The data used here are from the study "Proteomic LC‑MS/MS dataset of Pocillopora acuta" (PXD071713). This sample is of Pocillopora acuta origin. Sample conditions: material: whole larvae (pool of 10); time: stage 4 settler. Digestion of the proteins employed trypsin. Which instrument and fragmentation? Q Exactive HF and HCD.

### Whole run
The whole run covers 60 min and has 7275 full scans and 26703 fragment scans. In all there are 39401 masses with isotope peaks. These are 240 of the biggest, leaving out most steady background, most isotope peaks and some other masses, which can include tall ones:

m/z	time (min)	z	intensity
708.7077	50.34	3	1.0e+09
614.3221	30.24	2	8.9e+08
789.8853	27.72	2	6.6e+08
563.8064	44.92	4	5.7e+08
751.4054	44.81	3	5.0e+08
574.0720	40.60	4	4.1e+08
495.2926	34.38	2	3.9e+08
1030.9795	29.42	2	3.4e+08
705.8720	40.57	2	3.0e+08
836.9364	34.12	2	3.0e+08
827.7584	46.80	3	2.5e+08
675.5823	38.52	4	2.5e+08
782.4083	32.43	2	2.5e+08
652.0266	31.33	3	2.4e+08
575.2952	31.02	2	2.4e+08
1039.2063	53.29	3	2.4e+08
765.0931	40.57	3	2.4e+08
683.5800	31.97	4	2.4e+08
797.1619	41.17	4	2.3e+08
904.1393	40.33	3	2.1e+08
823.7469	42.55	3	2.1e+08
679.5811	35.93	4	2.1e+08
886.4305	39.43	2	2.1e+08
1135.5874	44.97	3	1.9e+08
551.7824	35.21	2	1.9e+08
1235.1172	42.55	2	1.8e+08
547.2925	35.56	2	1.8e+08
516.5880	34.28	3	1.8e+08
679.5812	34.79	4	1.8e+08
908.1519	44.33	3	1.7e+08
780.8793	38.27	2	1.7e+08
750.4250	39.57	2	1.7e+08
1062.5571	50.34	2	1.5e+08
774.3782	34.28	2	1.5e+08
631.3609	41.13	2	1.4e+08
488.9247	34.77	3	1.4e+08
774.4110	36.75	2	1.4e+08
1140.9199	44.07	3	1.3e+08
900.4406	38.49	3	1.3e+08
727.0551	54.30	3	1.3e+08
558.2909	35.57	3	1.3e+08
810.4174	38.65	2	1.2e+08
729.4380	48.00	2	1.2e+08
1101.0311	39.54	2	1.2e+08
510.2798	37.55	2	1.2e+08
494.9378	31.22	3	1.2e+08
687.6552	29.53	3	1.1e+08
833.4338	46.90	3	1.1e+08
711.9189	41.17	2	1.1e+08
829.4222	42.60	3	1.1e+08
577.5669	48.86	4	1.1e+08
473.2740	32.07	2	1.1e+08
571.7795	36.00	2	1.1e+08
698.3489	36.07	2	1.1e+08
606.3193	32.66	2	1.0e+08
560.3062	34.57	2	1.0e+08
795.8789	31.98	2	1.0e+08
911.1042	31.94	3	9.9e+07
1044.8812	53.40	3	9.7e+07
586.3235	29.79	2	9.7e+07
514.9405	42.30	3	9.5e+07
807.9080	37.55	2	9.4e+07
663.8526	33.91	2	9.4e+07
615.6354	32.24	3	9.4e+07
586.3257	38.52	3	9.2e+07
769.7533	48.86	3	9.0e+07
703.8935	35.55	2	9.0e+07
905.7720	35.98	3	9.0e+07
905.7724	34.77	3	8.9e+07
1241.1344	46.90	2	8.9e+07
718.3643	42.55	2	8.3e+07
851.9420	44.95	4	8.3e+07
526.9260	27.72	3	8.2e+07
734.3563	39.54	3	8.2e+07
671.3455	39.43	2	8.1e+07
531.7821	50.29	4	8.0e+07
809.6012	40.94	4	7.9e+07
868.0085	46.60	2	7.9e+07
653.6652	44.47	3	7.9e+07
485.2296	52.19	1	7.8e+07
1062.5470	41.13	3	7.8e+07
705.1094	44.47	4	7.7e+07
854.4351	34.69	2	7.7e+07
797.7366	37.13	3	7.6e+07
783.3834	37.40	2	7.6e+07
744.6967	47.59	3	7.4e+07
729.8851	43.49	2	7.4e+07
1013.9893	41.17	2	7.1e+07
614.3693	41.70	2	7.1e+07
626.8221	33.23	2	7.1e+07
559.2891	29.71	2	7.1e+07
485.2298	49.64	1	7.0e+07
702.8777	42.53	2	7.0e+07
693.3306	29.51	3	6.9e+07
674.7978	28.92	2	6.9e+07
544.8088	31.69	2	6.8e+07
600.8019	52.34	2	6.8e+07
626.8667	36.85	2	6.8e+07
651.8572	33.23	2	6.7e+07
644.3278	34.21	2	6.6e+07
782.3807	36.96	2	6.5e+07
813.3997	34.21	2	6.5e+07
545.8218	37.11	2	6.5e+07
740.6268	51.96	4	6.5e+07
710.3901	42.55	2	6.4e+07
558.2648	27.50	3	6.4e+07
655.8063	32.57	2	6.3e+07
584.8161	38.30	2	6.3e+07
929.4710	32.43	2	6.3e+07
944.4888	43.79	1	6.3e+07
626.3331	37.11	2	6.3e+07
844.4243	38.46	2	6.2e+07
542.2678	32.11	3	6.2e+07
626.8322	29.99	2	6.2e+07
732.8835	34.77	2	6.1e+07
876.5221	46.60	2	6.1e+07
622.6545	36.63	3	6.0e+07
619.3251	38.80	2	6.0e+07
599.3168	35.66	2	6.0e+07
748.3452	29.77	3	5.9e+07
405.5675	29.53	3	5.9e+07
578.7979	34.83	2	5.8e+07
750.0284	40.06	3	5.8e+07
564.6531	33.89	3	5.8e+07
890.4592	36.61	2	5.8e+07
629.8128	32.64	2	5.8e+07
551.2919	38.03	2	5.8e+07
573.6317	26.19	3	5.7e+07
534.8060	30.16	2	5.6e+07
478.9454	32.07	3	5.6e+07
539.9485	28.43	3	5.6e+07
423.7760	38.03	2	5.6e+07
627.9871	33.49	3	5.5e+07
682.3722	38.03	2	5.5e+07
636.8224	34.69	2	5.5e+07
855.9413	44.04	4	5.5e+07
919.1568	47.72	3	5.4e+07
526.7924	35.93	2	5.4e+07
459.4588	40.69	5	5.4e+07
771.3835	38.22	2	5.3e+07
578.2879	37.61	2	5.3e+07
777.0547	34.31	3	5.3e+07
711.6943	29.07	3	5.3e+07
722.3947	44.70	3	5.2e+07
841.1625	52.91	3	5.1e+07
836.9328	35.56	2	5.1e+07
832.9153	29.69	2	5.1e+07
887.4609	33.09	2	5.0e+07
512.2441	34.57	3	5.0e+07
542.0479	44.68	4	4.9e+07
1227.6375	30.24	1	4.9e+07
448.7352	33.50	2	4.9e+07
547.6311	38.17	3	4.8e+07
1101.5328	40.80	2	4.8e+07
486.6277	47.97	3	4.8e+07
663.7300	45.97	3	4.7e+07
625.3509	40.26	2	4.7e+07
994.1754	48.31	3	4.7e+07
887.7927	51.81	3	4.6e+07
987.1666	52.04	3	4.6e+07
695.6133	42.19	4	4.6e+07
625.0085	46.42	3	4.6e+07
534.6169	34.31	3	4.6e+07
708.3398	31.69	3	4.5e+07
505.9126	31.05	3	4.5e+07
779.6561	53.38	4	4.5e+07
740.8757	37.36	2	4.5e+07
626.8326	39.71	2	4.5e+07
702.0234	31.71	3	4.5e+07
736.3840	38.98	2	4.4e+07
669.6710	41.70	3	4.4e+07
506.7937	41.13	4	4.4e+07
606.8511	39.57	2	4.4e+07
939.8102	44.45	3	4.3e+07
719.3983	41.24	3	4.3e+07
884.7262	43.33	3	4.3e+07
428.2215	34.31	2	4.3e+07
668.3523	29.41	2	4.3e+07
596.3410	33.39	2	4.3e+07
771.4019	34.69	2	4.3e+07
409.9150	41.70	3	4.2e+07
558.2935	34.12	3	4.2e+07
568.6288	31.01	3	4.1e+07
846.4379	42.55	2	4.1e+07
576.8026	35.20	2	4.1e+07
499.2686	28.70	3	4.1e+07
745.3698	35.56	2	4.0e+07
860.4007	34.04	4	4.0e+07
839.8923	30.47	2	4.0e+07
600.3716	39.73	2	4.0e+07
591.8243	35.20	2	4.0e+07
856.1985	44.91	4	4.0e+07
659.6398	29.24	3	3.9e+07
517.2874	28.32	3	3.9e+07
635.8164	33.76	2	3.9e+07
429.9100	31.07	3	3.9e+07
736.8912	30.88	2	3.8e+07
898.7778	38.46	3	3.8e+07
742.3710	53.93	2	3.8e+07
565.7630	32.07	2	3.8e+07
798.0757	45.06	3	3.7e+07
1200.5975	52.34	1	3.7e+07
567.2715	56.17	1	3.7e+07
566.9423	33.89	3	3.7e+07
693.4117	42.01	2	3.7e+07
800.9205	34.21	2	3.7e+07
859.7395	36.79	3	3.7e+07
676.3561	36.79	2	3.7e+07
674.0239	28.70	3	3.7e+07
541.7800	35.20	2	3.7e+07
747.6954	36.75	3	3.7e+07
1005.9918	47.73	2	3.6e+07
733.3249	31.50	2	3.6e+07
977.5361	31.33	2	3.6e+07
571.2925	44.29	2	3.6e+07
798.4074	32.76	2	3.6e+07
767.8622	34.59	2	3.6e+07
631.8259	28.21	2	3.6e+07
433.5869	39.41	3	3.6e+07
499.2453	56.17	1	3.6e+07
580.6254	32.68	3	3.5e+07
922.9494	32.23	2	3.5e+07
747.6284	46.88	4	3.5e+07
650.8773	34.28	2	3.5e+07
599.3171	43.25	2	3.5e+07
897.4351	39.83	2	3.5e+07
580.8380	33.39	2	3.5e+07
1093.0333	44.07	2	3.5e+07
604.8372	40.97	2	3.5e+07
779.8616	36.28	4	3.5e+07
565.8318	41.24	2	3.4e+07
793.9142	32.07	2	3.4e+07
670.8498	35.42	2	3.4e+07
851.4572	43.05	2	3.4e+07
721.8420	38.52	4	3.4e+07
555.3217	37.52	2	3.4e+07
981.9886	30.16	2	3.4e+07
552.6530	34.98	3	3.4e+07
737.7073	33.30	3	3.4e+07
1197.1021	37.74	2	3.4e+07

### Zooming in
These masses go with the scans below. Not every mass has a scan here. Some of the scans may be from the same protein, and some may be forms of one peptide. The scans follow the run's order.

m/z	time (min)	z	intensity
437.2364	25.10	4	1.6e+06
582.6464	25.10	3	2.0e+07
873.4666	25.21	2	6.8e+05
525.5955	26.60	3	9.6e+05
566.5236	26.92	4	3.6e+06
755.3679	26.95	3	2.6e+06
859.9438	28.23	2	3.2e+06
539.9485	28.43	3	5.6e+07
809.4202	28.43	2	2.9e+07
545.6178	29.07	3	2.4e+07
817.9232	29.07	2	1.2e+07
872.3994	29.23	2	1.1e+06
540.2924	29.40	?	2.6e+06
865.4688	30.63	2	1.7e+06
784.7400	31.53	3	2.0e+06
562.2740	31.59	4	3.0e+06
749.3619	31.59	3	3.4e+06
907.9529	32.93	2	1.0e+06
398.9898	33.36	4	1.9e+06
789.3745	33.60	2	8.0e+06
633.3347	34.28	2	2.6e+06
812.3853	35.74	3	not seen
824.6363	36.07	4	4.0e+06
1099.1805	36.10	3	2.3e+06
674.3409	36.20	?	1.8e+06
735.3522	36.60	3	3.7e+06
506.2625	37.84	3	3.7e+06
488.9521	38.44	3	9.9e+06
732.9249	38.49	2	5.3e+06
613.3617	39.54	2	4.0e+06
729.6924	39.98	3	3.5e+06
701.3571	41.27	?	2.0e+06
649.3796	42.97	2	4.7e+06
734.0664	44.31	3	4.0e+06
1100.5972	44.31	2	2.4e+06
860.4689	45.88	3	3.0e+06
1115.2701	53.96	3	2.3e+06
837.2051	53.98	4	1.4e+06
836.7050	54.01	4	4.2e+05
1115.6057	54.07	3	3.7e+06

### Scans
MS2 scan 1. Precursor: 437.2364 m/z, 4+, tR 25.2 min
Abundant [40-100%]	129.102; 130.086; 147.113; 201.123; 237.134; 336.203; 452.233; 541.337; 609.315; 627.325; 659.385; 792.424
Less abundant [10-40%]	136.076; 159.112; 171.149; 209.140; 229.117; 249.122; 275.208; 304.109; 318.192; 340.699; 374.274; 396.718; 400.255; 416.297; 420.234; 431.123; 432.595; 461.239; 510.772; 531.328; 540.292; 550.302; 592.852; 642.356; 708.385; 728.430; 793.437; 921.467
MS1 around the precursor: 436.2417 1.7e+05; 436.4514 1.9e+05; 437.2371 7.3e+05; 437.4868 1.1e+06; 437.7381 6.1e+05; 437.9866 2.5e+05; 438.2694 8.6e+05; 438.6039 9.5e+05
Proposed sequence: HVVFGSVVEGM(+15.99)DVVKK [confident]
Fragment matches: 147.113 [y1 +K], 275.208 [y2 +K], 374.274 [y3 +V], 792.424 [y7], 396.718 [y7^2+], 921.467 [y8 +E], 461.239 [y8^2+], 510.772 [y9^2+ +V], 237.134 [b2 +HV], 336.203 [b3 +V], 540.292 [b5 +FG], 627.325 [b6 +S], 129.102 [y1-18], 130.086 [y1-17], 728.430 [y7-64], 452.233 [y8-18^2+], 318.192 [b3-18], 609.315 [b6-18], 708.385 [b7-18], 209.140 [a2], 201.123 [VE-28 internal], 229.117 [VE internal]

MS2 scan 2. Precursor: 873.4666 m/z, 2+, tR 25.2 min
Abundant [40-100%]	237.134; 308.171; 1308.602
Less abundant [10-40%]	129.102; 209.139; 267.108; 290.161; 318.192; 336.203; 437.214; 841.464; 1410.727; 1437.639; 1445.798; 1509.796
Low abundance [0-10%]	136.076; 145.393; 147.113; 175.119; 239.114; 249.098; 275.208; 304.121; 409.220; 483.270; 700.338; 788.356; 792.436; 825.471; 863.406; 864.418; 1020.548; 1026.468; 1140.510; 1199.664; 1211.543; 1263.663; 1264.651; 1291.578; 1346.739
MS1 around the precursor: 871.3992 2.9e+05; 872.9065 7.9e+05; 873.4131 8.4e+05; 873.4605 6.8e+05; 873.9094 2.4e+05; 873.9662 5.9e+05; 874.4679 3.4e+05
The same neutral mass as scan 1, at another charge and at about the same time. The peaks in common include scan 1's b2, b3, y1, y2 and y7.
Proposed sequence: HVVFGSVVEGM(+15.99)DVVKK [confident]
Fragment matches: 147.113 [y1 +K], 275.208 [y2 +K], 792.436 [y7], 1020.548 [y9 +VE], 1263.663 [y12 +GSV], 1410.727 [y13 +F], 1509.796 [y14 +V], 237.134 [b2 +HV], 336.203 [b3 +V], 483.270 [b4 +F], 825.471 [b8], 129.102 [y1-18], 1199.664 [y12-64], 1346.739 [y13-64], 1445.798 [y14-64], 318.192 [b3-18], 209.139 [a2], 841.464 [p-64^2+]

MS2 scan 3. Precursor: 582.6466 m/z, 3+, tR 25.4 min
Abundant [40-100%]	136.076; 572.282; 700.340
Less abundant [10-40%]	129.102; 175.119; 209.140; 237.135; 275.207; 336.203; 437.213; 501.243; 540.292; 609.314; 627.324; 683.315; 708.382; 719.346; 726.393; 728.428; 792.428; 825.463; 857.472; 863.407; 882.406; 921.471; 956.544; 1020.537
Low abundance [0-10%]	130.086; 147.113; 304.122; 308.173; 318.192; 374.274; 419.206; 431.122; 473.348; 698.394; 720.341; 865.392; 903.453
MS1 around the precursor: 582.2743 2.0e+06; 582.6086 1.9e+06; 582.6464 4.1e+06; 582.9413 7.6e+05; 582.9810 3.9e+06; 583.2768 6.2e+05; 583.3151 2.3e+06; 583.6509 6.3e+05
Same neutral mass as scan 2, at another charge and at about the same time. The peaks in common include scan 2's b2, b3, b8, y1, y2, y7 and y9.
Proposed sequence: HVVFGSVVEGM(+15.99)DVVKK [confident]
Fragment matches: 147.113 [y1 +K], 275.207 [y2 +K], 374.274 [y3 +V], 473.348 [y4 +V], 792.428 [y7 +GM(+15.99)D], 921.471 [y8 +E], 1020.537 [y9 +V], 237.135 [b2 +HV], 336.203 [b3 +V], 540.292 [b5 +FG], 627.324 [b6 +S], 726.393 [b7 +V], 825.463 [b8 +V], 129.102 [y1-18], 130.086 [y1-17], 728.428 [y7-64], 857.472 [y8-64], 903.453 [y8-18], 956.544 [y9-64], 318.192 [b3-18], 609.314 [b6-18], 708.382 [b7-18], 209.140 [a2], 698.394 [a7]

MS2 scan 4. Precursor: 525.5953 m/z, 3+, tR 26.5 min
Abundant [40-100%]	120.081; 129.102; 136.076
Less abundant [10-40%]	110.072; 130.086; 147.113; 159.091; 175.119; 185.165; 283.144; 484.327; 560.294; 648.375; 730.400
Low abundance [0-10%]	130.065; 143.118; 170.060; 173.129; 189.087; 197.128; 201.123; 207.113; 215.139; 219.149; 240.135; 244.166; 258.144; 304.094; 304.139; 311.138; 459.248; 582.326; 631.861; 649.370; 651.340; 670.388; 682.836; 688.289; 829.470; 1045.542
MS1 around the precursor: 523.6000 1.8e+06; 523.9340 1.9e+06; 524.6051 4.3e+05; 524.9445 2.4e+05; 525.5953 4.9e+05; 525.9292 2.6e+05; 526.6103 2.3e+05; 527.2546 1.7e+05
Proposed sequence: WSQQTDVGITHFR [confident]
Fragment matches: 175.119 [y1 +R], 459.248 [y3 +HF], 560.294 [y4 +T], 730.400 [y6 +GI], 829.470 [y7 +V], 1045.542 [y9 +TD], 651.340 [y11^2+ +QQ], 110.072 [imm. H], 120.081 [imm. F], 159.091 [imm. W]

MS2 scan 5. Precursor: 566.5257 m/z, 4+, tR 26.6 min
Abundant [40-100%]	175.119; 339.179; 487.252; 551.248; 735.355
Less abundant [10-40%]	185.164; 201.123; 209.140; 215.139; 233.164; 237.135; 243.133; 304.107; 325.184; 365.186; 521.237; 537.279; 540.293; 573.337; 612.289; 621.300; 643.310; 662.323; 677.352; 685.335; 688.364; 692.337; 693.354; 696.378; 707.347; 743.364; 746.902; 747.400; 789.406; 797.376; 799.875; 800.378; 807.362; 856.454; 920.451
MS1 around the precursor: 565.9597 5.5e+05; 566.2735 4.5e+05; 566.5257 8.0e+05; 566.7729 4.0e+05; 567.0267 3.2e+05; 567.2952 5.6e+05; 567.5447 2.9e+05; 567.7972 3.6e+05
Proposed sequence: LFDKNNDGHISVEELGEAM(+15.99)K via the M+1 peak [fairly confident]
Fragment matches: 365.186 [y3 +AM(+15.99)K], 551.248 [y5 +GE], 521.237 [b9^2+], 621.300 [b11^2+ +IS], 735.355 [b13^2+ +VE], 799.875 [b14^2+ +E], 487.252 [b4-17], 612.289 [b11-18^2+], 662.323 [b12-17^2+], 233.164 [a2], 800.378 [b14^2+ M+1]

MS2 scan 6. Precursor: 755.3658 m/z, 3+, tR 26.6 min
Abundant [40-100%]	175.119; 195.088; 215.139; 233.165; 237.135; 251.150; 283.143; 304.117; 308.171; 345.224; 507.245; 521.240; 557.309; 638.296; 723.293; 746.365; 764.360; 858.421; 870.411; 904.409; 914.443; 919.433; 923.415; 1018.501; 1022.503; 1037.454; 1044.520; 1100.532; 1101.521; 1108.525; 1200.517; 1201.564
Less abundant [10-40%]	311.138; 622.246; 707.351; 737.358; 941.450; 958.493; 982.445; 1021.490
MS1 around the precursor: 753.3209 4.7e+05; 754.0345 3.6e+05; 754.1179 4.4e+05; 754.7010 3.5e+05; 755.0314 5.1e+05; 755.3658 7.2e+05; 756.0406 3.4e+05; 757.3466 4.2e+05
Proposed sequence: LFDKNNDGHISVEELGEAM(+15.99)K via the M+2 peak [tentative]
Fragment matches: 1021.490 [y9], 1108.525 [y10 +S], 904.409 [b8], 521.240 [b9^2+ +H], 858.421 [y8-64], 1044.520 [y10-64], 233.165 [a2]

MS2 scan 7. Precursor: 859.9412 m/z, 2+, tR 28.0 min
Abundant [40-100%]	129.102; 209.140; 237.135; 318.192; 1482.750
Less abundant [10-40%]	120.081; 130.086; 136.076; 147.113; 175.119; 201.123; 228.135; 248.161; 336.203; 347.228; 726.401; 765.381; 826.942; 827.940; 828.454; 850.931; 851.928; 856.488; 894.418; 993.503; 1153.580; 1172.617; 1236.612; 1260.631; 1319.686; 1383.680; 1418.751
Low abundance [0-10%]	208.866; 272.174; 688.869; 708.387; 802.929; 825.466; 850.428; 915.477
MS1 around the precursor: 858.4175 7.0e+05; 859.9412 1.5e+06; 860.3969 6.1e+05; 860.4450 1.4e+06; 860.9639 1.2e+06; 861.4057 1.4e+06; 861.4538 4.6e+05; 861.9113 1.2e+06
Proposed sequence: HVVFGSVVEGM(+15.99)DVVTK [confident]
Fragment matches: 147.113 [y1 +K], 248.161 [y2 +T], 347.228 [y3 +V], 765.381 [y7], 894.418 [y8 +E], 1236.612 [y12], 1383.680 [y13 +F], 1482.750 [y14 +V], 237.135 [b2 +HV], 336.203 [b3 +V], 825.466 [b8], 129.102 [y1-18], 130.086 [y1-17], 1172.617 [y12-64], 1319.686 [y13-64], 1418.751 [y14-64], 318.192 [b3-18], 708.387 [b7-18], 209.140 [a2], 827.940 [p-64^2+], 850.931 [p-18^2+], 201.123 [VT internal], 120.081 [imm. F]

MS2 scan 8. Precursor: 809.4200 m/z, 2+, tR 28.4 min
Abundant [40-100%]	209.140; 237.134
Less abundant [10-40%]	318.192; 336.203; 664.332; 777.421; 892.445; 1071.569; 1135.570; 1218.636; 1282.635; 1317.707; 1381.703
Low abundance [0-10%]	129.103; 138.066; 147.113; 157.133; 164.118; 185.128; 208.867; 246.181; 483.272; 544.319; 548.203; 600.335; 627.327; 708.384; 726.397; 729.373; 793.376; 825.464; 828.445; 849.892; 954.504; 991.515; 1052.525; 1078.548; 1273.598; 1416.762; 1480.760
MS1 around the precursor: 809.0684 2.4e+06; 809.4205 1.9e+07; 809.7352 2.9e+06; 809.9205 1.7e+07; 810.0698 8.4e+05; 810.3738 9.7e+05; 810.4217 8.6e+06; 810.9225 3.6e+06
Against scan 1, the neutral mass is about 128.09 Da lighter. Shared peaks include scan 1's b2, b3, b6 and y1. Shifted by that mass: that scan's y3 to 246.181 (y2 here), y7 to 664.332 (y6 here), y8 to 793.376 (y7 here).
Proposed sequence: HVVFGSVVEGM(+15.99)DVVK [confident]
Fragment matches: 147.113 [y1 +K], 246.181 [y2 +V], 664.332 [y6], 793.376 [y7 +E], 892.445 [y8 +V], 991.515 [y9 +V], 1078.548 [y10 +S], 1135.570 [y11 +G], 1282.635 [y12 +F], 1381.703 [y13 +V], 1480.760 [y14 +V], 237.134 [b2 +HV], 336.203 [b3 +V], 483.272 [b4 +F], 627.327 [b6 +GS], 726.397 [b7 +V], 825.464 [b8 +V], 954.504 [b9 +E], 1273.598 [b12 +GM(+15.99)D], 129.103 [y1-18], 600.335 [y6-64], 828.445 [y8-64], 1071.569 [y11-64], 1218.636 [y12-64], 1317.707 [y13-64], 318.192 [b3-18], 708.384 [b7-18], 209.140 [a2], 777.421 [p-64^2+]

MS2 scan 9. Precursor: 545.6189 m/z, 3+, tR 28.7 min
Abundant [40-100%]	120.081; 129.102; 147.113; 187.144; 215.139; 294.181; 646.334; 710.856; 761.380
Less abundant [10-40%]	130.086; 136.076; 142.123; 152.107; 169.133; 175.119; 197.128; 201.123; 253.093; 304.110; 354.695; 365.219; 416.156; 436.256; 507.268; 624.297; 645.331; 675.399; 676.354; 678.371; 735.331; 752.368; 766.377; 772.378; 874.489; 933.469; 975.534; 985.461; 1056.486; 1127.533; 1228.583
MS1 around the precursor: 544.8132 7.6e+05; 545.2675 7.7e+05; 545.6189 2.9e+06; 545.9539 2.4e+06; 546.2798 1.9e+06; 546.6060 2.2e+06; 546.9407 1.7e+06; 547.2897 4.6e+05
Proposed sequence: LTEAQREEIEAAFK [confident]
Fragment matches: 147.113 [y1 +K], 294.181 [y2 +F], 365.219 [y3 +A], 436.256 [y4 +A], 646.334 [y11^2+], 710.856 [y12^2+ +E], 761.380 [y13^2+ +T], 215.139 [b2 +LT], 129.102 [y1-18], 130.086 [y1-17], 752.368 [y13-18^2+], 197.128 [b2-18], 187.144 [a2], 120.081 [imm. F]

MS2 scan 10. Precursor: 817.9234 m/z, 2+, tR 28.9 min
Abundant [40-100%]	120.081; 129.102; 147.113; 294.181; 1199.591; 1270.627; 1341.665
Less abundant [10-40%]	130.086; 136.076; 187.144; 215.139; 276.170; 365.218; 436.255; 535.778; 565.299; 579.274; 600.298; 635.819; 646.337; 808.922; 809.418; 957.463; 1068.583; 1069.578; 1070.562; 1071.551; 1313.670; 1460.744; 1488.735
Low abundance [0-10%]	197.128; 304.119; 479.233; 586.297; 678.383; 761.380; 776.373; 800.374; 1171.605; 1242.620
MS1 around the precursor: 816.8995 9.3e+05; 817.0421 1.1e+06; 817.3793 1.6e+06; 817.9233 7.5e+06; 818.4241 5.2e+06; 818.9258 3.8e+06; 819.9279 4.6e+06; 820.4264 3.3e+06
Same neutral mass as scan 9, in a different charge state and at about the same time. Recurring here: scan 9's b2, y1, y2, y3, y4, y11^2+ and y13^2+.
Proposed sequence: LTEAQREEIEAAFK [confident]
Fragment matches: 147.113 [y1 +K], 294.181 [y2 +F], 365.218 [y3 +A], 436.255 [y4 +A], 565.299 [y5 +E], 678.383 [y6 +I], 646.337 [y11^2+], 761.380 [y13^2+ +TE], 215.139 [b2 +LT], 957.463 [b8], 479.233 [b8^2+], 535.778 [b9^2+ +I], 1199.591 [b10 +E], 600.298 [b10^2+], 1270.627 [b11 +A], 635.819 [b11^2+], 1341.665 [b12 +A], 1488.735 [b13 +F], 129.102 [y1-18], 130.086 [y1-17], 276.170 [y2-18], 197.128 [b2-18], 187.144 [a2], 1313.670 [a12], 1460.744 [a13], 808.922 [p-18^2+], 120.081 [imm. F], 809.418 [p-18^2+ M+1]

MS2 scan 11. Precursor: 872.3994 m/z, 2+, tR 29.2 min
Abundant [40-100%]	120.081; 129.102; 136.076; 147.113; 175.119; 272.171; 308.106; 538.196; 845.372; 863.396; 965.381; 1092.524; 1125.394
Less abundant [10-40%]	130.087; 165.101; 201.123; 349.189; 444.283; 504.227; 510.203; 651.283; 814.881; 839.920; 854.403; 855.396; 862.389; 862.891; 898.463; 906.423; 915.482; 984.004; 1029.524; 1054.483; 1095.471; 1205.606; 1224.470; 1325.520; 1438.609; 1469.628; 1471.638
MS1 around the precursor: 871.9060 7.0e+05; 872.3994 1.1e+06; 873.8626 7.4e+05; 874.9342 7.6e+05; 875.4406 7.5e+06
Proposed sequence: NNDGHISVEELGEAMK via the M+1 peak [fairly confident]
Fragment matches: 147.113 [y1 +K], 349.189 [y3 +AM], 906.423 [y8], 1092.524 [y10 +SV], 1205.606 [y11 +I], 814.881 [y15^2+], 538.196 [b5], 651.283 [b6 +I], 1095.471 [b10], 129.102 [y1-18], 130.087 [y1-17], 510.203 [a5], 862.891 [p-18^2+], 863.396 [p-17^2+]

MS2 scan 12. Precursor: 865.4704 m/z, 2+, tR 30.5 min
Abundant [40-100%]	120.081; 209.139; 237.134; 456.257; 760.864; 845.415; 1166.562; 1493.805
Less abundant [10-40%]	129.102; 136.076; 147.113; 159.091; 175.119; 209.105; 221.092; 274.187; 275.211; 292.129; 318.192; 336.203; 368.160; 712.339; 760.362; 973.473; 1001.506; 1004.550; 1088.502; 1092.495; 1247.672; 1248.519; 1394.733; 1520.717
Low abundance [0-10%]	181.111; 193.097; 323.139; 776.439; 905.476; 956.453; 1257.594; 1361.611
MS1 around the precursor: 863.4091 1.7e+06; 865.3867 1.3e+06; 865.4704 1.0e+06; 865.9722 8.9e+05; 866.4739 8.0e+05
Compared with scan 1, the neutral mass is about 15.99 Da lighter. The peaks in common include scan 1's b2, b3, y1 and y2. Shifted by that mass: scan 1's y7 to 776.439, y8 to 905.476.
Proposed sequence: HVVFGSVVEGMDVVKK [confident]
Fragment matches: 147.113 [y1 +K], 275.211 [y2 +K], 776.439 [y7], 905.476 [y8 +E], 1004.550 [y9 +V], 1247.672 [y12 +GSV], 1394.733 [y13 +F], 1493.805 [y14 +V], 237.134 [b2 +HV], 336.203 [b3 +V], 1257.594 [b12], 129.102 [y1-18], 318.192 [b3-18], 209.139 [a2], 292.129 [FGS internal], 120.081 [imm. F]

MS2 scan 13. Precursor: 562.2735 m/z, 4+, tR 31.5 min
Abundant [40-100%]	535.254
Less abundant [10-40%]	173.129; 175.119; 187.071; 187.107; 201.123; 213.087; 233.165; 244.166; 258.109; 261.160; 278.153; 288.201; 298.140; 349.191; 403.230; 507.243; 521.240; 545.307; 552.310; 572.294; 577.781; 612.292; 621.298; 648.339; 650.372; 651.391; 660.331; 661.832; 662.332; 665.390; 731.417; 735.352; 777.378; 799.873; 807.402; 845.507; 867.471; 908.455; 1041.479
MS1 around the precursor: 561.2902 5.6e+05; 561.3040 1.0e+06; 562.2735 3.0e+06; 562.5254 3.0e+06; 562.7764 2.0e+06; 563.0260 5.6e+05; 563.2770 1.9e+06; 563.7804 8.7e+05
Proposed sequence: LFDKNNDGHISVEELGEAMK [fairly confident]
Fragment matches: 278.153 [y2 +MK], 349.191 [y3 +A], 535.254 [y5 +GE], 648.339 [y6 +L], 777.378 [y7 +E], 261.160 [b2 +LF], 1041.479 [b9], 521.240 [b9^2+], 577.781 [b10^2+ +I], 621.298 [b11^2+ +S], 735.352 [b13^2+ +VE], 799.873 [b14^2+ +E], 612.292 [b11-18^2+], 661.832 [b12-18^2+], 233.165 [a2], 173.129 [IS-28 internal], 187.071 [GE internal], 187.107 [SV internal], 201.123 [IS internal], 258.109 [GEA internal], 662.332 [b12-18^2+ M+1]

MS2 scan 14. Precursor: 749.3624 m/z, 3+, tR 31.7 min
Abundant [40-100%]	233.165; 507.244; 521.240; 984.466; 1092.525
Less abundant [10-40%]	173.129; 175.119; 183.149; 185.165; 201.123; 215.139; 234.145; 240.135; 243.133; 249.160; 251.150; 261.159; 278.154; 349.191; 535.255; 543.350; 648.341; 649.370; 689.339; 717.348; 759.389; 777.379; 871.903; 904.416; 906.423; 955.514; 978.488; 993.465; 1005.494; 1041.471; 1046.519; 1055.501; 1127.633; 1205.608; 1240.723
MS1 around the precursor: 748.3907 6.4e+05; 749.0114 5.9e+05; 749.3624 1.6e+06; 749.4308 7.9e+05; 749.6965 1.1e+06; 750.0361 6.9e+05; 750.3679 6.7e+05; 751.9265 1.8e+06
Same neutral mass as scan 13, in a different charge state and at about the same time. Shared peaks include scan 13's b2, b9, b9^2+, y2, y3, y5, y6 and y7.
Proposed sequence: LFDKNNDGHISVEELGEAMK [confident]
Fragment matches: 278.154 [y2 +MK], 349.191 [y3 +A], 535.255 [y5 +GE], 648.341 [y6 +L], 777.379 [y7 +E], 906.423 [y8 +E], 1005.494 [y9 +V], 1092.525 [y10 +S], 1205.608 [y11 +I], 871.903 [y16^2+], 993.465 [y18^2+ +DK], 261.159 [b2 +LF], 904.416 [b8], 1041.471 [b9 +H], 521.240 [b9^2+], 984.466 [y18-18^2+], 233.165 [a2], 173.129 [IS-28 internal], 201.123 [IS internal], 215.139 [EL-28 internal], 243.133 [EL internal], 251.150 [HI internal]

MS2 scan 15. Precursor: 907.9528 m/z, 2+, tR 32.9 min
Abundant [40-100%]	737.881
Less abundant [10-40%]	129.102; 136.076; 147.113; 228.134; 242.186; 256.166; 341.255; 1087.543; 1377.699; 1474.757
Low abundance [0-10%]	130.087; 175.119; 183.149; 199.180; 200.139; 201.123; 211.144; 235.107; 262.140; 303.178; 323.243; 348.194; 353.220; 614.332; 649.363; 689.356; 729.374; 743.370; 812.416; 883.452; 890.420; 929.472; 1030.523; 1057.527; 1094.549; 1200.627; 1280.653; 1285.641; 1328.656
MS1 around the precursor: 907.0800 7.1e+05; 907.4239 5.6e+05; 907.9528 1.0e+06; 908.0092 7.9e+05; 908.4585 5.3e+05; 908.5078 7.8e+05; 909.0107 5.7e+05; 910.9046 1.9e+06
Proposed sequence: ASLNDNLGFAYSTATAAK [fairly confident]
Fragment matches: 147.113 [y1 +K], 812.416 [y8], 883.452 [y9 +A], 1030.523 [y10 +F], 1087.543 [y11 +G], 1200.627 [y12 +L], 129.102 [y1-18], 130.087 [y1-17], 200.139 [y2-18], 201.123 [y2-17], 136.076 [imm. Y]

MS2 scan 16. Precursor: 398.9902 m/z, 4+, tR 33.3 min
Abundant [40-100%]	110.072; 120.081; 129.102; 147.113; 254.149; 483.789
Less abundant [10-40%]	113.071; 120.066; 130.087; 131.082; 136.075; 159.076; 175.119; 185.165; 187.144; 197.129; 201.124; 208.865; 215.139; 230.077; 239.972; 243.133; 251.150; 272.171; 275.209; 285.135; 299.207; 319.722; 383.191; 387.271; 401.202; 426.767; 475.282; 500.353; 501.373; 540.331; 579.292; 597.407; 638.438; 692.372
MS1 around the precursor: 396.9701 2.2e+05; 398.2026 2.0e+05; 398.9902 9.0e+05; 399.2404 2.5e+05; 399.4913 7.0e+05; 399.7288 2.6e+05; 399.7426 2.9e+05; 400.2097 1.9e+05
Proposed sequence: GTIEILNDVHLIKK [confident]
Fragment matches: 147.113 [y1 +K], 275.209 [y2 +K], 501.373 [y4 +LI], 638.438 [y5 +H], 319.722 [y5^2+], 426.767 [y7^2+ +DV], 483.789 [y8^2+ +N], 540.331 [y9^2+ +L], 159.076 [b2 +GT], 401.202 [b4 +IE], 129.102 [y1-18], 130.087 [y1-17], 475.282 [y8-17^2+], 254.149 [b3-18], 383.191 [b4-18], 131.082 [a2], 187.144 [TI-28 internal], 197.129 [TI-18 internal], 215.139 [TI internal], 230.077 [ND internal], 243.133 [IE internal], 251.150 [HL internal], 110.072 [imm. H]

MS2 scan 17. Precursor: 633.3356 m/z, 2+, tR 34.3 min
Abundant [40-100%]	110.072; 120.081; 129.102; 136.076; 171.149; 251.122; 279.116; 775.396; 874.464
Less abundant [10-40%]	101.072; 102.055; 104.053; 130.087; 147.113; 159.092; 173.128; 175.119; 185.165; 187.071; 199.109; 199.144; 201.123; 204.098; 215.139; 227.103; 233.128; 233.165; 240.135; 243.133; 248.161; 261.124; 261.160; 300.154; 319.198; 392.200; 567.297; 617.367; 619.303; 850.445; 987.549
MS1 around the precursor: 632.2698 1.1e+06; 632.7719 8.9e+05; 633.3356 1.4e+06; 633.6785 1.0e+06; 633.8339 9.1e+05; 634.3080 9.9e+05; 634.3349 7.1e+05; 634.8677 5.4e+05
Proposed sequence: MFLVGVDNVGSK [fairly confident]
Fragment matches: 147.113 [y1 +K], 619.303 [y6], 775.396 [y8 +GV], 874.464 [y9 +V], 987.549 [y10 +L], 279.116 [b2 +MF], 392.200 [b3 +L], 129.102 [y1-18], 130.087 [y1-17], 251.122 [a2], 233.165 [FL-28 internal], 261.160 [FL internal], 104.053 [imm. M], 120.081 [imm. F]

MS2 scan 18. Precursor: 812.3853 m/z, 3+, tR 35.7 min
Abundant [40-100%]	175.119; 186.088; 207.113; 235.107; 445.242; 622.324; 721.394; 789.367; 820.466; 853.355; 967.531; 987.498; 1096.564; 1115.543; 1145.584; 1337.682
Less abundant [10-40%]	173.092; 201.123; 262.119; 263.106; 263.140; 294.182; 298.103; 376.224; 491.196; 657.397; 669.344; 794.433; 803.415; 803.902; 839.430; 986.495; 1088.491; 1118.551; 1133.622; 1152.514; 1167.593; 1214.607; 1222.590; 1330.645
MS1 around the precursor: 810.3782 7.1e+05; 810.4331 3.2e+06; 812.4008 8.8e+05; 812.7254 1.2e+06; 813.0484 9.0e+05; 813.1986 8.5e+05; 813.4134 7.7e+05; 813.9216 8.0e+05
Proposed sequence: EADTDSDGKVSYAEFVVM(+15.99)VTQK [fairly confident]
Fragment matches: 376.224 [y3 +TQK], 622.324 [y5 +M(+15.99)V], 721.394 [y6 +V], 820.466 [y7 +V], 967.531 [y8 +F], 1096.564 [y9 +E], 1167.593 [y10 +A], 1330.645 [y11 +Y], 657.397 [y6-64], 298.103 [b3-18], 173.092 [a2]

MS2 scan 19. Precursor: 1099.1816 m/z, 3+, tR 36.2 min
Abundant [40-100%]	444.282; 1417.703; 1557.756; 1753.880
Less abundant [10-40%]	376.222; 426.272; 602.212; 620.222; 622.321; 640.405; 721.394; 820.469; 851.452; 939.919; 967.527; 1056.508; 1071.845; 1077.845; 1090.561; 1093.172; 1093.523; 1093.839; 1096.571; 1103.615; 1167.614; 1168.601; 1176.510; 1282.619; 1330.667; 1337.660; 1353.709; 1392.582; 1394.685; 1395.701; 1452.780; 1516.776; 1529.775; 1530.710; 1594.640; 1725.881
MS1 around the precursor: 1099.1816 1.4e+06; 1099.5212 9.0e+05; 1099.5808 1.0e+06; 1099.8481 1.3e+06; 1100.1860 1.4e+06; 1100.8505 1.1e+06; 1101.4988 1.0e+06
Relative to scan 18, this peptide measures about 860.39 Da heavier. Shared peaks include scan 18's y3, y5, y6, y7, y8, y9, y10 and y11.
Proposed sequence: EIDDM(+15.99)IKEADTDSDGKVSYAEFVVM(+15.99)VTQK [confident]
Fragment matches: 376.222 [y3 +TQK], 622.321 [y5 +M(+15.99)V], 721.394 [y6 +V], 820.469 [y7 +V], 967.527 [y8 +F], 1096.571 [y9 +E], 1167.614 [y10 +A], 1330.667 [y11 +Y], 1417.703 [y12 +S], 1516.776 [y13 +V], 851.452 [y15^2+ +GK], 620.222 [b5], 1176.510 [b10], 1392.582 [b12 +TD], 1594.640 [b14 +SD], 939.919 [b17^2+ +GKV], 1103.615 [y10-64], 1353.709 [y12-64], 1452.780 [y13-64], 602.212 [b5-18], 1077.845 [p-64^3+], 1093.172 [p-18^3+]

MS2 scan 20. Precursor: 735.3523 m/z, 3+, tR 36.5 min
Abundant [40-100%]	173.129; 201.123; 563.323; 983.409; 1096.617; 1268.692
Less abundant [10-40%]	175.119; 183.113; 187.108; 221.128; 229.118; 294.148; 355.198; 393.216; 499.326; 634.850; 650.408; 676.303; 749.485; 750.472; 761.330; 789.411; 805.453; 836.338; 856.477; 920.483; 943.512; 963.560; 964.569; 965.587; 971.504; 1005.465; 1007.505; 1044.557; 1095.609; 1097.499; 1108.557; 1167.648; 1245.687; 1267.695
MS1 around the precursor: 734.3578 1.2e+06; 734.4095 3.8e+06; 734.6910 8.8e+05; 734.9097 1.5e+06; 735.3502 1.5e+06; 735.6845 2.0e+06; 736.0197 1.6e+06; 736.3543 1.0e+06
Proposed sequence: KFDTN(+0.98)GDGFITSDELGLVM(+15.99)K [leaning]
Fragment matches: 294.148 [y2 +M(+15.99)K], 393.216 [y3 +V], 563.323 [y5 +GL], 805.453 [y7 +EL], 920.483 [y8 +D], 1007.505 [y9 +S], 1108.557 [y10 +T], 836.338 [b8], 983.409 [b9 +F], 499.326 [y5-64], 856.477 [y8-64], 943.512 [y9-64], 1044.557 [y10-64]

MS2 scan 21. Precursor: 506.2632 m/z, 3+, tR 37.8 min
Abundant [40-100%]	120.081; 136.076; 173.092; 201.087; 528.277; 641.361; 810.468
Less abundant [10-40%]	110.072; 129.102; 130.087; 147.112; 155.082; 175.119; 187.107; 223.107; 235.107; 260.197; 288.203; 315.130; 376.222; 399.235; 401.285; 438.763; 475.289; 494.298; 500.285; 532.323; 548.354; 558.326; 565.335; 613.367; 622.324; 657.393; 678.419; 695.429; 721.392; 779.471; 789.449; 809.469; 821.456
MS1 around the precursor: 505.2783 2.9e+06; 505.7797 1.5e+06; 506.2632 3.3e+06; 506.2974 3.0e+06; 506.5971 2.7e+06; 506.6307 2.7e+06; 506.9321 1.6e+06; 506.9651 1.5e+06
Compared with scan 18, the neutral mass is about 918.37 Da lighter. The peaks in common include scan 18's y3, y5 and y6.
Proposed sequence: VSYAEFVVM(+15.99)VTQK [confident]
Fragment matches: 147.112 [y1 +K], 376.222 [y3 +TQ], 475.289 [y4 +V], 622.324 [y5 +M(+15.99)], 721.392 [y6 +V], 187.107 [b2 +VS], 129.102 [y1-18], 130.087 [y1-17], 558.326 [y5-64], 657.393 [y6-64], 120.081 [imm. F], 136.076 [imm. Y]
Likely interfering peptide: RIEELPTIAAYLK [z=3] - 260.197 [y2], 399.235 [b3], 494.298 [y4], 528.277 [b4], 565.335 [y5], 641.361 [b5], 678.419 [y6], 779.471 [y7]

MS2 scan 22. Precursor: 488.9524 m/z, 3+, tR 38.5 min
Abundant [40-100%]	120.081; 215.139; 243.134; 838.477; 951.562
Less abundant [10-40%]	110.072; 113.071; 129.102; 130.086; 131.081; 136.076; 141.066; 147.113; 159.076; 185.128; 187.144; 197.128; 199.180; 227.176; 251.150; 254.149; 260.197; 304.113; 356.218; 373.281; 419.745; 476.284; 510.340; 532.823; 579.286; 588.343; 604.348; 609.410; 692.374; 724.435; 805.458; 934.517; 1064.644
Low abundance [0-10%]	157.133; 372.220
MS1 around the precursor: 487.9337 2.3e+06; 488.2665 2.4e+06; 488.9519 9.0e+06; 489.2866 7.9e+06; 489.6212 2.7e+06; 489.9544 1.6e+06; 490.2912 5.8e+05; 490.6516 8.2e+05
Against scan 16, this peptide measures about 128.10 Da lighter. Shared peaks include scan 16's b2 and y1. Moved by the same mass, divided by the ion's charge: scan 16's y4 to 373.281 (y3 here), y5 to 510.340 (y4 here), y8^2+ to 419.745 (y7^2+ here), y9^2+ to 476.284 (y8^2+ here).
Proposed sequence: GTIEILNDVHLIK [confident]
Fragment matches: 147.113 [y1 +K], 260.197 [y2 +I], 373.281 [y3 +L], 187.144 [y3^2+], 510.340 [y4 +H], 609.410 [y5 +V], 724.435 [y6 +D], 838.477 [y7 +N], 419.745 [y7^2+], 951.562 [y8 +L], 476.284 [y8^2+], 1064.644 [y9 +I], 532.823 [y9^2+], 159.076 [b2 +GT], 129.102 [y1-18], 130.086 [y1-17], 588.343 [y10-18^2+], 141.066 [b2-18], 254.149 [b3-18], 131.081 [a2], 197.128 [TI-18 internal], 199.180 [IL-28 internal], 215.139 [TI internal], 227.176 [IL internal], 243.134 [IE internal], 251.150 [HL internal], 356.218 [IEI internal], 110.072 [imm. H]

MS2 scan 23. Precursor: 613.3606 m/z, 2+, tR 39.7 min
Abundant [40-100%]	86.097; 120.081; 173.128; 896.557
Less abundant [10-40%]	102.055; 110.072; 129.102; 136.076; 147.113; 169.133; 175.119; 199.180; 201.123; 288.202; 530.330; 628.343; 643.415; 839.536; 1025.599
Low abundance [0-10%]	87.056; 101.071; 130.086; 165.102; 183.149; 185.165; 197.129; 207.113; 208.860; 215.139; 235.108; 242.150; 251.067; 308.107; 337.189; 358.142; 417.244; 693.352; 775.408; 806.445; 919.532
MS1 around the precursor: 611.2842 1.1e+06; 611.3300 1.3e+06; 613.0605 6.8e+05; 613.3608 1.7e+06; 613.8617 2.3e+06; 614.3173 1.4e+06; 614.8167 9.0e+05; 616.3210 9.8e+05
Proposed sequence: SLEGPVLLEIR [confident]
Fragment matches: 175.119 [y1 +R], 288.202 [y2 +I], 417.244 [y3 +E], 530.330 [y4 +L], 643.415 [y5 +L], 839.536 [y7 +PV], 896.557 [y8 +G], 1025.599 [y9 +E], 201.123 [b2 +SL], 173.128 [a2], 169.133 [PV-28 internal], 197.129 [PV internal], 86.097 [imm. L/I], 102.055 [imm. E]

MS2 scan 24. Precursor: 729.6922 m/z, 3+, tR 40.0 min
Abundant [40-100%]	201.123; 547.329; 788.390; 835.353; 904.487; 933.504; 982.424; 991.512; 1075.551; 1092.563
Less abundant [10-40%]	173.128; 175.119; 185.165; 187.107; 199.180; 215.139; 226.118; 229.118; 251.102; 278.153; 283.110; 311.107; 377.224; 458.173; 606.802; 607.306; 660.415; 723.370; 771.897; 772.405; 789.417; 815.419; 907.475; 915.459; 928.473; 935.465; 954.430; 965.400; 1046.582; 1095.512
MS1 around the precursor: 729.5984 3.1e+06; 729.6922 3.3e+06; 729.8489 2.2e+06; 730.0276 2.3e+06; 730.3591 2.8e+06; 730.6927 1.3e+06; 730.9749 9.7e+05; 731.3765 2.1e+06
Proposed sequence: KFDTNGDGFITSDELGLVMK [fairly confident]
Fragment matches: 278.153 [y2 +MK], 377.224 [y3 +V], 547.329 [y5 +GL], 660.415 [y6 +L], 904.487 [y8 +DE], 991.512 [y9 +S], 1092.563 [y10 +T], 835.353 [b8], 982.424 [b9 +F], 1095.512 [b10 +I], 1075.551 [y10-17], 965.400 [b9-17], 954.430 [a9], 215.139 [IT internal]

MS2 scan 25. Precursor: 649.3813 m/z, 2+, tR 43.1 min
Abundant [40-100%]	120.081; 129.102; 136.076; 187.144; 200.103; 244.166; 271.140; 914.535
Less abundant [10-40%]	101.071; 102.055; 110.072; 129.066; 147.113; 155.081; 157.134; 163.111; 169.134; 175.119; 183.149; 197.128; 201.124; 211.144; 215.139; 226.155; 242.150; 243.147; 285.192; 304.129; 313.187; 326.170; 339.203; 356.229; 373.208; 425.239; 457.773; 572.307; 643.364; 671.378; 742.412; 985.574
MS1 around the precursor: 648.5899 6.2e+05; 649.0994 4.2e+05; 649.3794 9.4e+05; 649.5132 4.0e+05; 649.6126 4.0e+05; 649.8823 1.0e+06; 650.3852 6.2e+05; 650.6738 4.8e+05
Proposed sequence: AGAIAPLDVFVPK [confident]
Fragment matches: 147.113 [y1 +K], 244.166 [y2 +P], 914.535 [y8], 457.773 [y8^2+], 985.574 [y9 +A], 129.066 [b2 +AG], 200.103 [b3 +A], 313.187 [b4 +I], 129.102 [y1-18], 226.155 [y2-18], 101.071 [a2], 285.192 [a4], 242.150 [GAI internal], 326.170 [PLD internal], 425.239 [PLDV internal], 572.307 [PLDVF internal], 671.378 [PLDVFV internal], 120.081 [imm. F]

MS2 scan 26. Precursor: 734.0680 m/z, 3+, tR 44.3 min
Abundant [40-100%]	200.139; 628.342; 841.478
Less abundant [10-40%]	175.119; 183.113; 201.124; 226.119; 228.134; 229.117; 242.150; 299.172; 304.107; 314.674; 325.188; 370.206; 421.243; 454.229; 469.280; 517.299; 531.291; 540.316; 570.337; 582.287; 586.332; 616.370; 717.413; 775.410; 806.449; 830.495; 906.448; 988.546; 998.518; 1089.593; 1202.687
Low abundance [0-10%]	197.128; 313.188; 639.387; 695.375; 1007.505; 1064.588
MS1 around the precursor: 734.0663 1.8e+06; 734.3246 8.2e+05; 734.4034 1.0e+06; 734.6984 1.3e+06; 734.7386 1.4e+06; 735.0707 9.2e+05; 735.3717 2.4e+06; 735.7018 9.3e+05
Proposed sequence: NIAAVAVETEITFPQVEQLK [confident]
Fragment matches: 517.299 [y4], 616.370 [y5 +V], 841.478 [y7 +PQ], 421.243 [y7^2+], 988.546 [y8 +F], 1089.593 [y9 +T], 1202.687 [y10 +I], 228.134 [b2 +NI], 299.172 [b3 +A], 370.206 [b4 +A], 469.280 [b5 +V], 540.316 [b6 +A], 639.387 [b7 +V], 998.518 [b10 +ETE], 200.139 [a2], 201.124 [VE-28 internal], 226.119 [PQ internal], 229.117 [VE internal], 242.150 [QL internal], 313.188 [AAVA internal], 325.188 [PQV internal], 454.229 [PQVE internal], 582.287 [PQVEQ internal], 695.375 [PQVEQL internal]

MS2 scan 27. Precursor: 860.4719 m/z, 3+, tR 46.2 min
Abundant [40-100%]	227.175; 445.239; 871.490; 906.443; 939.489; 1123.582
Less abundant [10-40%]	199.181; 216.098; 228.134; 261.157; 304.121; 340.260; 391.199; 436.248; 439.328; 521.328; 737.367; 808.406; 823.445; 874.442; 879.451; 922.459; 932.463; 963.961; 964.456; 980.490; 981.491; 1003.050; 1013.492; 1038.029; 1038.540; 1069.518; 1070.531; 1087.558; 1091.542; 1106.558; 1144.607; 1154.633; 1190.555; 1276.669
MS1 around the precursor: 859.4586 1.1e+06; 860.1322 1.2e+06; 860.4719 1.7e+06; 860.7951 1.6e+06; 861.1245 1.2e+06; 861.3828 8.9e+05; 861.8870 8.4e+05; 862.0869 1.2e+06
Proposed sequence: GNVGFVFTKEELTDVRDLILANK via the M+1 peak [tentative]
Fragment matches: 261.157 [y2 +NK], 521.328 [y9^2+], 1003.050 [y17^2+], 1154.633 [y20^2+ +GFV]

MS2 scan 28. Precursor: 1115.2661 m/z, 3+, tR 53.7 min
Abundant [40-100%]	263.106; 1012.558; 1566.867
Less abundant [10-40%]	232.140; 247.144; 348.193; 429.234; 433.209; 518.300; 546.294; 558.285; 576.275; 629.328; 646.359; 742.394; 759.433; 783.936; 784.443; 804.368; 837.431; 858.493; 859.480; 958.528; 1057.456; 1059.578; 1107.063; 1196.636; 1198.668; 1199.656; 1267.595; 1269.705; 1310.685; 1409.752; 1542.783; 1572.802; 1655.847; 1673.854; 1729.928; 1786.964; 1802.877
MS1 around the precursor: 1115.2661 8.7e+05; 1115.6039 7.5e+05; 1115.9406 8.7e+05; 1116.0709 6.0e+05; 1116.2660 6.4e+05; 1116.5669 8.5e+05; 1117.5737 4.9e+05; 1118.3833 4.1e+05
Proposed sequence: FVEGIVNVASVSLEIGYPTVASVPHSIINGFK [fairly confident]
Fragment matches: 1012.558 [y9], 1198.668 [y11 +SV], 1269.705 [y12 +A], 1566.867 [y15 +PTV], 783.936 [y15^2+], 1729.928 [y16 +Y], 1786.964 [y17 +G], 247.144 [b2 +FV], 433.209 [b4 +EG], 546.294 [b5 +I], 348.193 [a3], 518.300 [a5], 429.234 [VSLE internal], 784.443 [y15^2+ M+1]

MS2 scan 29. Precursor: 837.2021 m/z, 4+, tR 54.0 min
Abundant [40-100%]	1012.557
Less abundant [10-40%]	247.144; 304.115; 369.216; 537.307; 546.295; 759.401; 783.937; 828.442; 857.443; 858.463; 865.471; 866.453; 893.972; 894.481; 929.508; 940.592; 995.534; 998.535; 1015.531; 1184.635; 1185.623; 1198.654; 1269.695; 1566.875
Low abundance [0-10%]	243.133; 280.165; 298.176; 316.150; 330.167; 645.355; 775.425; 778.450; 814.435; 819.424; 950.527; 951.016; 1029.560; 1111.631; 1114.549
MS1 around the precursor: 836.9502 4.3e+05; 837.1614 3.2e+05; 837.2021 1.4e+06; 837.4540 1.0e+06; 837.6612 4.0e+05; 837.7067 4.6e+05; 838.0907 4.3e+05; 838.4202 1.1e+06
Proposed sequence: FVEGIVNVASVSLEIGYPTVASVPHSIINGFK via the M+2 peak [fairly confident]
Fragment matches: 778.450 [y7], 1012.557 [y9 +PH], 1111.631 [y10 +V], 1198.654 [y11 +S], 1269.695 [y12 +A], 1566.875 [y15 +PTV], 783.937 [y15^2+], 865.471 [y16^2+ +Y], 893.972 [y17^2+ +G], 950.527 [y18^2+ +I], 247.144 [b2 +FV], 546.295 [b5 +EGI], 645.355 [b6 +V], 759.401 [b7 +N], 858.463 [b8 +V], 929.508 [b9 +A], 995.534 [y9-17], 775.425 [y15-17^2+], 998.535 [b10-18], 1184.635 [b12-18], 1185.623 [b12-17], 243.133 [LE internal], 280.165 [PTV-18 internal], 298.176 [PTV internal], 330.167 [SLE internal], 369.216 [PTVA internal], 894.481 [y17^2+ M+1]

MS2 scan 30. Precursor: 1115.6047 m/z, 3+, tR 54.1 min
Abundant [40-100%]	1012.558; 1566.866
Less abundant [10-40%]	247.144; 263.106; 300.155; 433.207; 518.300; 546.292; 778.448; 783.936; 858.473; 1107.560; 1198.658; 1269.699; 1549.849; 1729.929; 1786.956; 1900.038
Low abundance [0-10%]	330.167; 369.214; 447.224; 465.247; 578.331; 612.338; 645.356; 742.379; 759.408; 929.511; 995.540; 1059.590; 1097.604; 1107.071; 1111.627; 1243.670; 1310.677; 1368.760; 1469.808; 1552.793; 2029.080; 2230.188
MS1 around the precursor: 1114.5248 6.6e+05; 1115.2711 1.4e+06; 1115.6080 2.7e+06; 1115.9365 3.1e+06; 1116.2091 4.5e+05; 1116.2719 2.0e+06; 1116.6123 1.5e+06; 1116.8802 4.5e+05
Proposed sequence: FVEGIVNVASVSLEIGYPTVASVPHSIINGFK via the M+1 peak [confident]
Fragment matches: 465.247 [y4], 578.331 [y5 +I], 778.448 [y7 +SI], 1012.558 [y9 +PH], 1111.627 [y10 +V], 1198.658 [y11 +S], 1269.699 [y12 +A], 1368.760 [y13 +V], 1469.808 [y14 +T], 1566.866 [y15 +P], 783.936 [y15^2+], 1729.929 [y16 +Y], 1786.956 [y17 +G], 1900.038 [y18 +I], 2029.080 [y19 +E], 1243.670 [y24^2+], 247.144 [b2 +FV], 433.207 [b4 +EG], 546.292 [b5 +I], 645.356 [b6 +V], 759.408 [b7 +N], 858.473 [b8 +V], 929.511 [b9 +A], 995.540 [y9-17], 1549.849 [y15-17], 742.379 [b7-17], 1097.604 [b11-18], 518.300 [a5], 300.155 [EGI internal], 330.167 [SLE internal], 369.214 [PTVA internal]

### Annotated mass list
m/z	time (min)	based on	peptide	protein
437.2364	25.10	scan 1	HVVFGSVVEGM(+15.99)DVVKK	a variant or close relative of Peptidyl-prolyl cis-trans isomerase (A0A3M6UIN0)
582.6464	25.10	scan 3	HVVFGSVVEGM(+15.99)DVVKK	a variant or close relative of Peptidyl-prolyl cis-trans isomerase (A0A3M6UIN0)
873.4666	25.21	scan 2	HVVFGSVVEGM(+15.99)DVVKK	a variant or close relative of Peptidyl-prolyl cis-trans isomerase (A0A3M6UIN0)
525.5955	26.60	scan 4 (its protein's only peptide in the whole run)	WSQQTDVGITHFR	MPN domain-containing protein (A0A3M6UCM8) (rests on one peptide)
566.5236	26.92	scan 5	LFDKNNDGHISVEELGEAM(+15.99)K via the M+1 peak	EF-hand domain-containing protein (A0A3M6TPH9)
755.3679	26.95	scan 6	LFDKNNDGHISVEELGEAM(+15.99)K via the M+2 peak (uncertain)	EF-hand domain-containing protein (A0A3M6TPH9), if the peptide is right
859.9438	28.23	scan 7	HVVFGSVVEGM(+15.99)DVVTK	Peptidyl-prolyl cis-trans isomerase (A0A3M6UIN0)
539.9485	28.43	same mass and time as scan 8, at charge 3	HVVFGSVVEGM(+15.99)DVVK	a variant or close relative of Peptidyl-prolyl cis-trans isomerase (A0A3M6UIN0)
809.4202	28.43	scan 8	HVVFGSVVEGM(+15.99)DVVK	a variant or close relative of Peptidyl-prolyl cis-trans isomerase (A0A3M6UIN0)
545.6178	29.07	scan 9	LTEAQREEIEAAFK	EF-hand domain-containing protein (A0A3M6TPH9)
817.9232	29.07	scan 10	LTEAQREEIEAAFK	EF-hand domain-containing protein (A0A3M6TPH9)
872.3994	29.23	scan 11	NNDGHISVEELGEAMK via the M+1 peak	EF-hand domain-containing protein (A0A3M6TPH9)
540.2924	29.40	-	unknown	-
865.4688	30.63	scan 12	HVVFGSVVEGMDVVKK	a variant or close relative of Peptidyl-prolyl cis-trans isomerase (A0A3M6UIN0)
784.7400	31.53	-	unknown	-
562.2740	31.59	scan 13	LFDKNNDGHISVEELGEAMK	EF-hand domain-containing protein (A0A3M6TPH9)
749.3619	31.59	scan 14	LFDKNNDGHISVEELGEAMK	EF-hand domain-containing protein (A0A3M6TPH9)
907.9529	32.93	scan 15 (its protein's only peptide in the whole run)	ASLNDNLGFAYSTATAAK	EGF-like domain-containing protein (A0AAU9WLS1) (rests on one peptide)
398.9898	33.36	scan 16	GTIEILNDVHLIKK	Large ribosomal subunit protein uL10 (A0AAU9XWH9)
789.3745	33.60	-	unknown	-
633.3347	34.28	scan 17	MFLVGVDNVGSK	Large ribosomal subunit protein uL10 (A0AAU9XWH9)
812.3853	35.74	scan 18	EADTDSDGKVSYAEFVVM(+15.99)VTQK	EF-hand domain-containing protein (A0A3M6TPH9)
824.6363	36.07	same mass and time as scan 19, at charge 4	EIDDM(+15.99)IKEADTDSDGKVSYAEFVVM(+15.99)VTQK	EF-hand domain-containing protein (A0A3M6TPH9)
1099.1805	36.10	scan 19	EIDDM(+15.99)IKEADTDSDGKVSYAEFVVM(+15.99)VTQK	EF-hand domain-containing protein (A0A3M6TPH9)
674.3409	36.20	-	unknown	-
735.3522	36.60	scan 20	KFDTN(+0.98)GDGFITSDELGLVM(+15.99)K (uncertain)	EF-hand domain-containing protein (A0A3M6TPH9), if the peptide is right
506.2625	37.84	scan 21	VSYAEFVVM(+15.99)VTQK	EF-hand domain-containing protein (A0A3M6TPH9)
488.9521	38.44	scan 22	GTIEILNDVHLIK	Large ribosomal subunit protein uL10 (A0AAU9XWH9)
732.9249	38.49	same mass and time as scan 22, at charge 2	GTIEILNDVHLIK	Large ribosomal subunit protein uL10 (A0AAU9XWH9)
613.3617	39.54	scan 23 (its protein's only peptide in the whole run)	SLEGPVLLEIR	2-hydroxyacyl-CoA lyase 2 (A0A3M6V723) (rests on one peptide)
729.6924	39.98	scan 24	KFDTNGDGFITSDELGLVMK	EF-hand domain-containing protein (A0A3M6TPH9)
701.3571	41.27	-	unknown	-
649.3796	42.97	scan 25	AGAIAPLDVFVPK	Large ribosomal subunit protein uL10 (A0AAU9XWH9)
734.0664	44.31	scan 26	NIAAVAVETEITFPQVEQLK	Large ribosomal subunit protein uL10 (A0AAU9XWH9)
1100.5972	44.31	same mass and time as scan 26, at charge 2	NIAAVAVETEITFPQVEQLK	Large ribosomal subunit protein uL10 (A0AAU9XWH9)
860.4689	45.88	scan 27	GNVGFVFTKEELTDVRDLILANK via the M+1 peak (uncertain)	Large ribosomal subunit protein uL10 (A0AAU9XWH9), if the peptide is right
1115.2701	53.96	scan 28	FVEGIVNVASVSLEIGYPTVASVPHSIINGFK	Large ribosomal subunit protein uL10 (A0AAU9XWH9)
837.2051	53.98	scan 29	FVEGIVNVASVSLEIGYPTVASVPHSIINGFK via the M+2 peak	Large ribosomal subunit protein uL10 (A0AAU9XWH9)
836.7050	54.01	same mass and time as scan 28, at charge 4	FVEGIVNVASVSLEIGYPTVASVPHSIINGFK	Large ribosomal subunit protein uL10 (A0AAU9XWH9)
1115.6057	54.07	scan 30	FVEGIVNVASVSLEIGYPTVASVPHSIINGFK via the M+1 peak	Large ribosomal subunit protein uL10 (A0AAU9XWH9)

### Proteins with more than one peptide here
- Scans 1, 2, 3, 7, 8 and 12: 3 peptides of Peptidyl-prolyl cis-trans isomerase (pdam_00014263, A0A3M6UIN0, Pocillopora damicornis) or of its close relatives.
- Scans 5, 9, 10, 11, 13, 14, 18, 19, 21 and 24: 7 peptides of EF-hand domain-containing protein (pdam_00014567, A0A3M6TPH9, Pocillopora damicornis). These scans cover residues 5-38, 92-111 and 122-150 of its 152 residues. Scans 6 and 20 may belong here too.
- Scans 16, 17, 22, 25, 26, 28, 29 and 30: 6 peptides of Large ribosomal subunit protein uL10 (PMEA_00030492, A0AAU9XWH9, Pocillopora meandrina). These scans cover residues 40-51, 126-138, 163-176 and 228-279 of its 330 residues. Scan 27 may belong here too.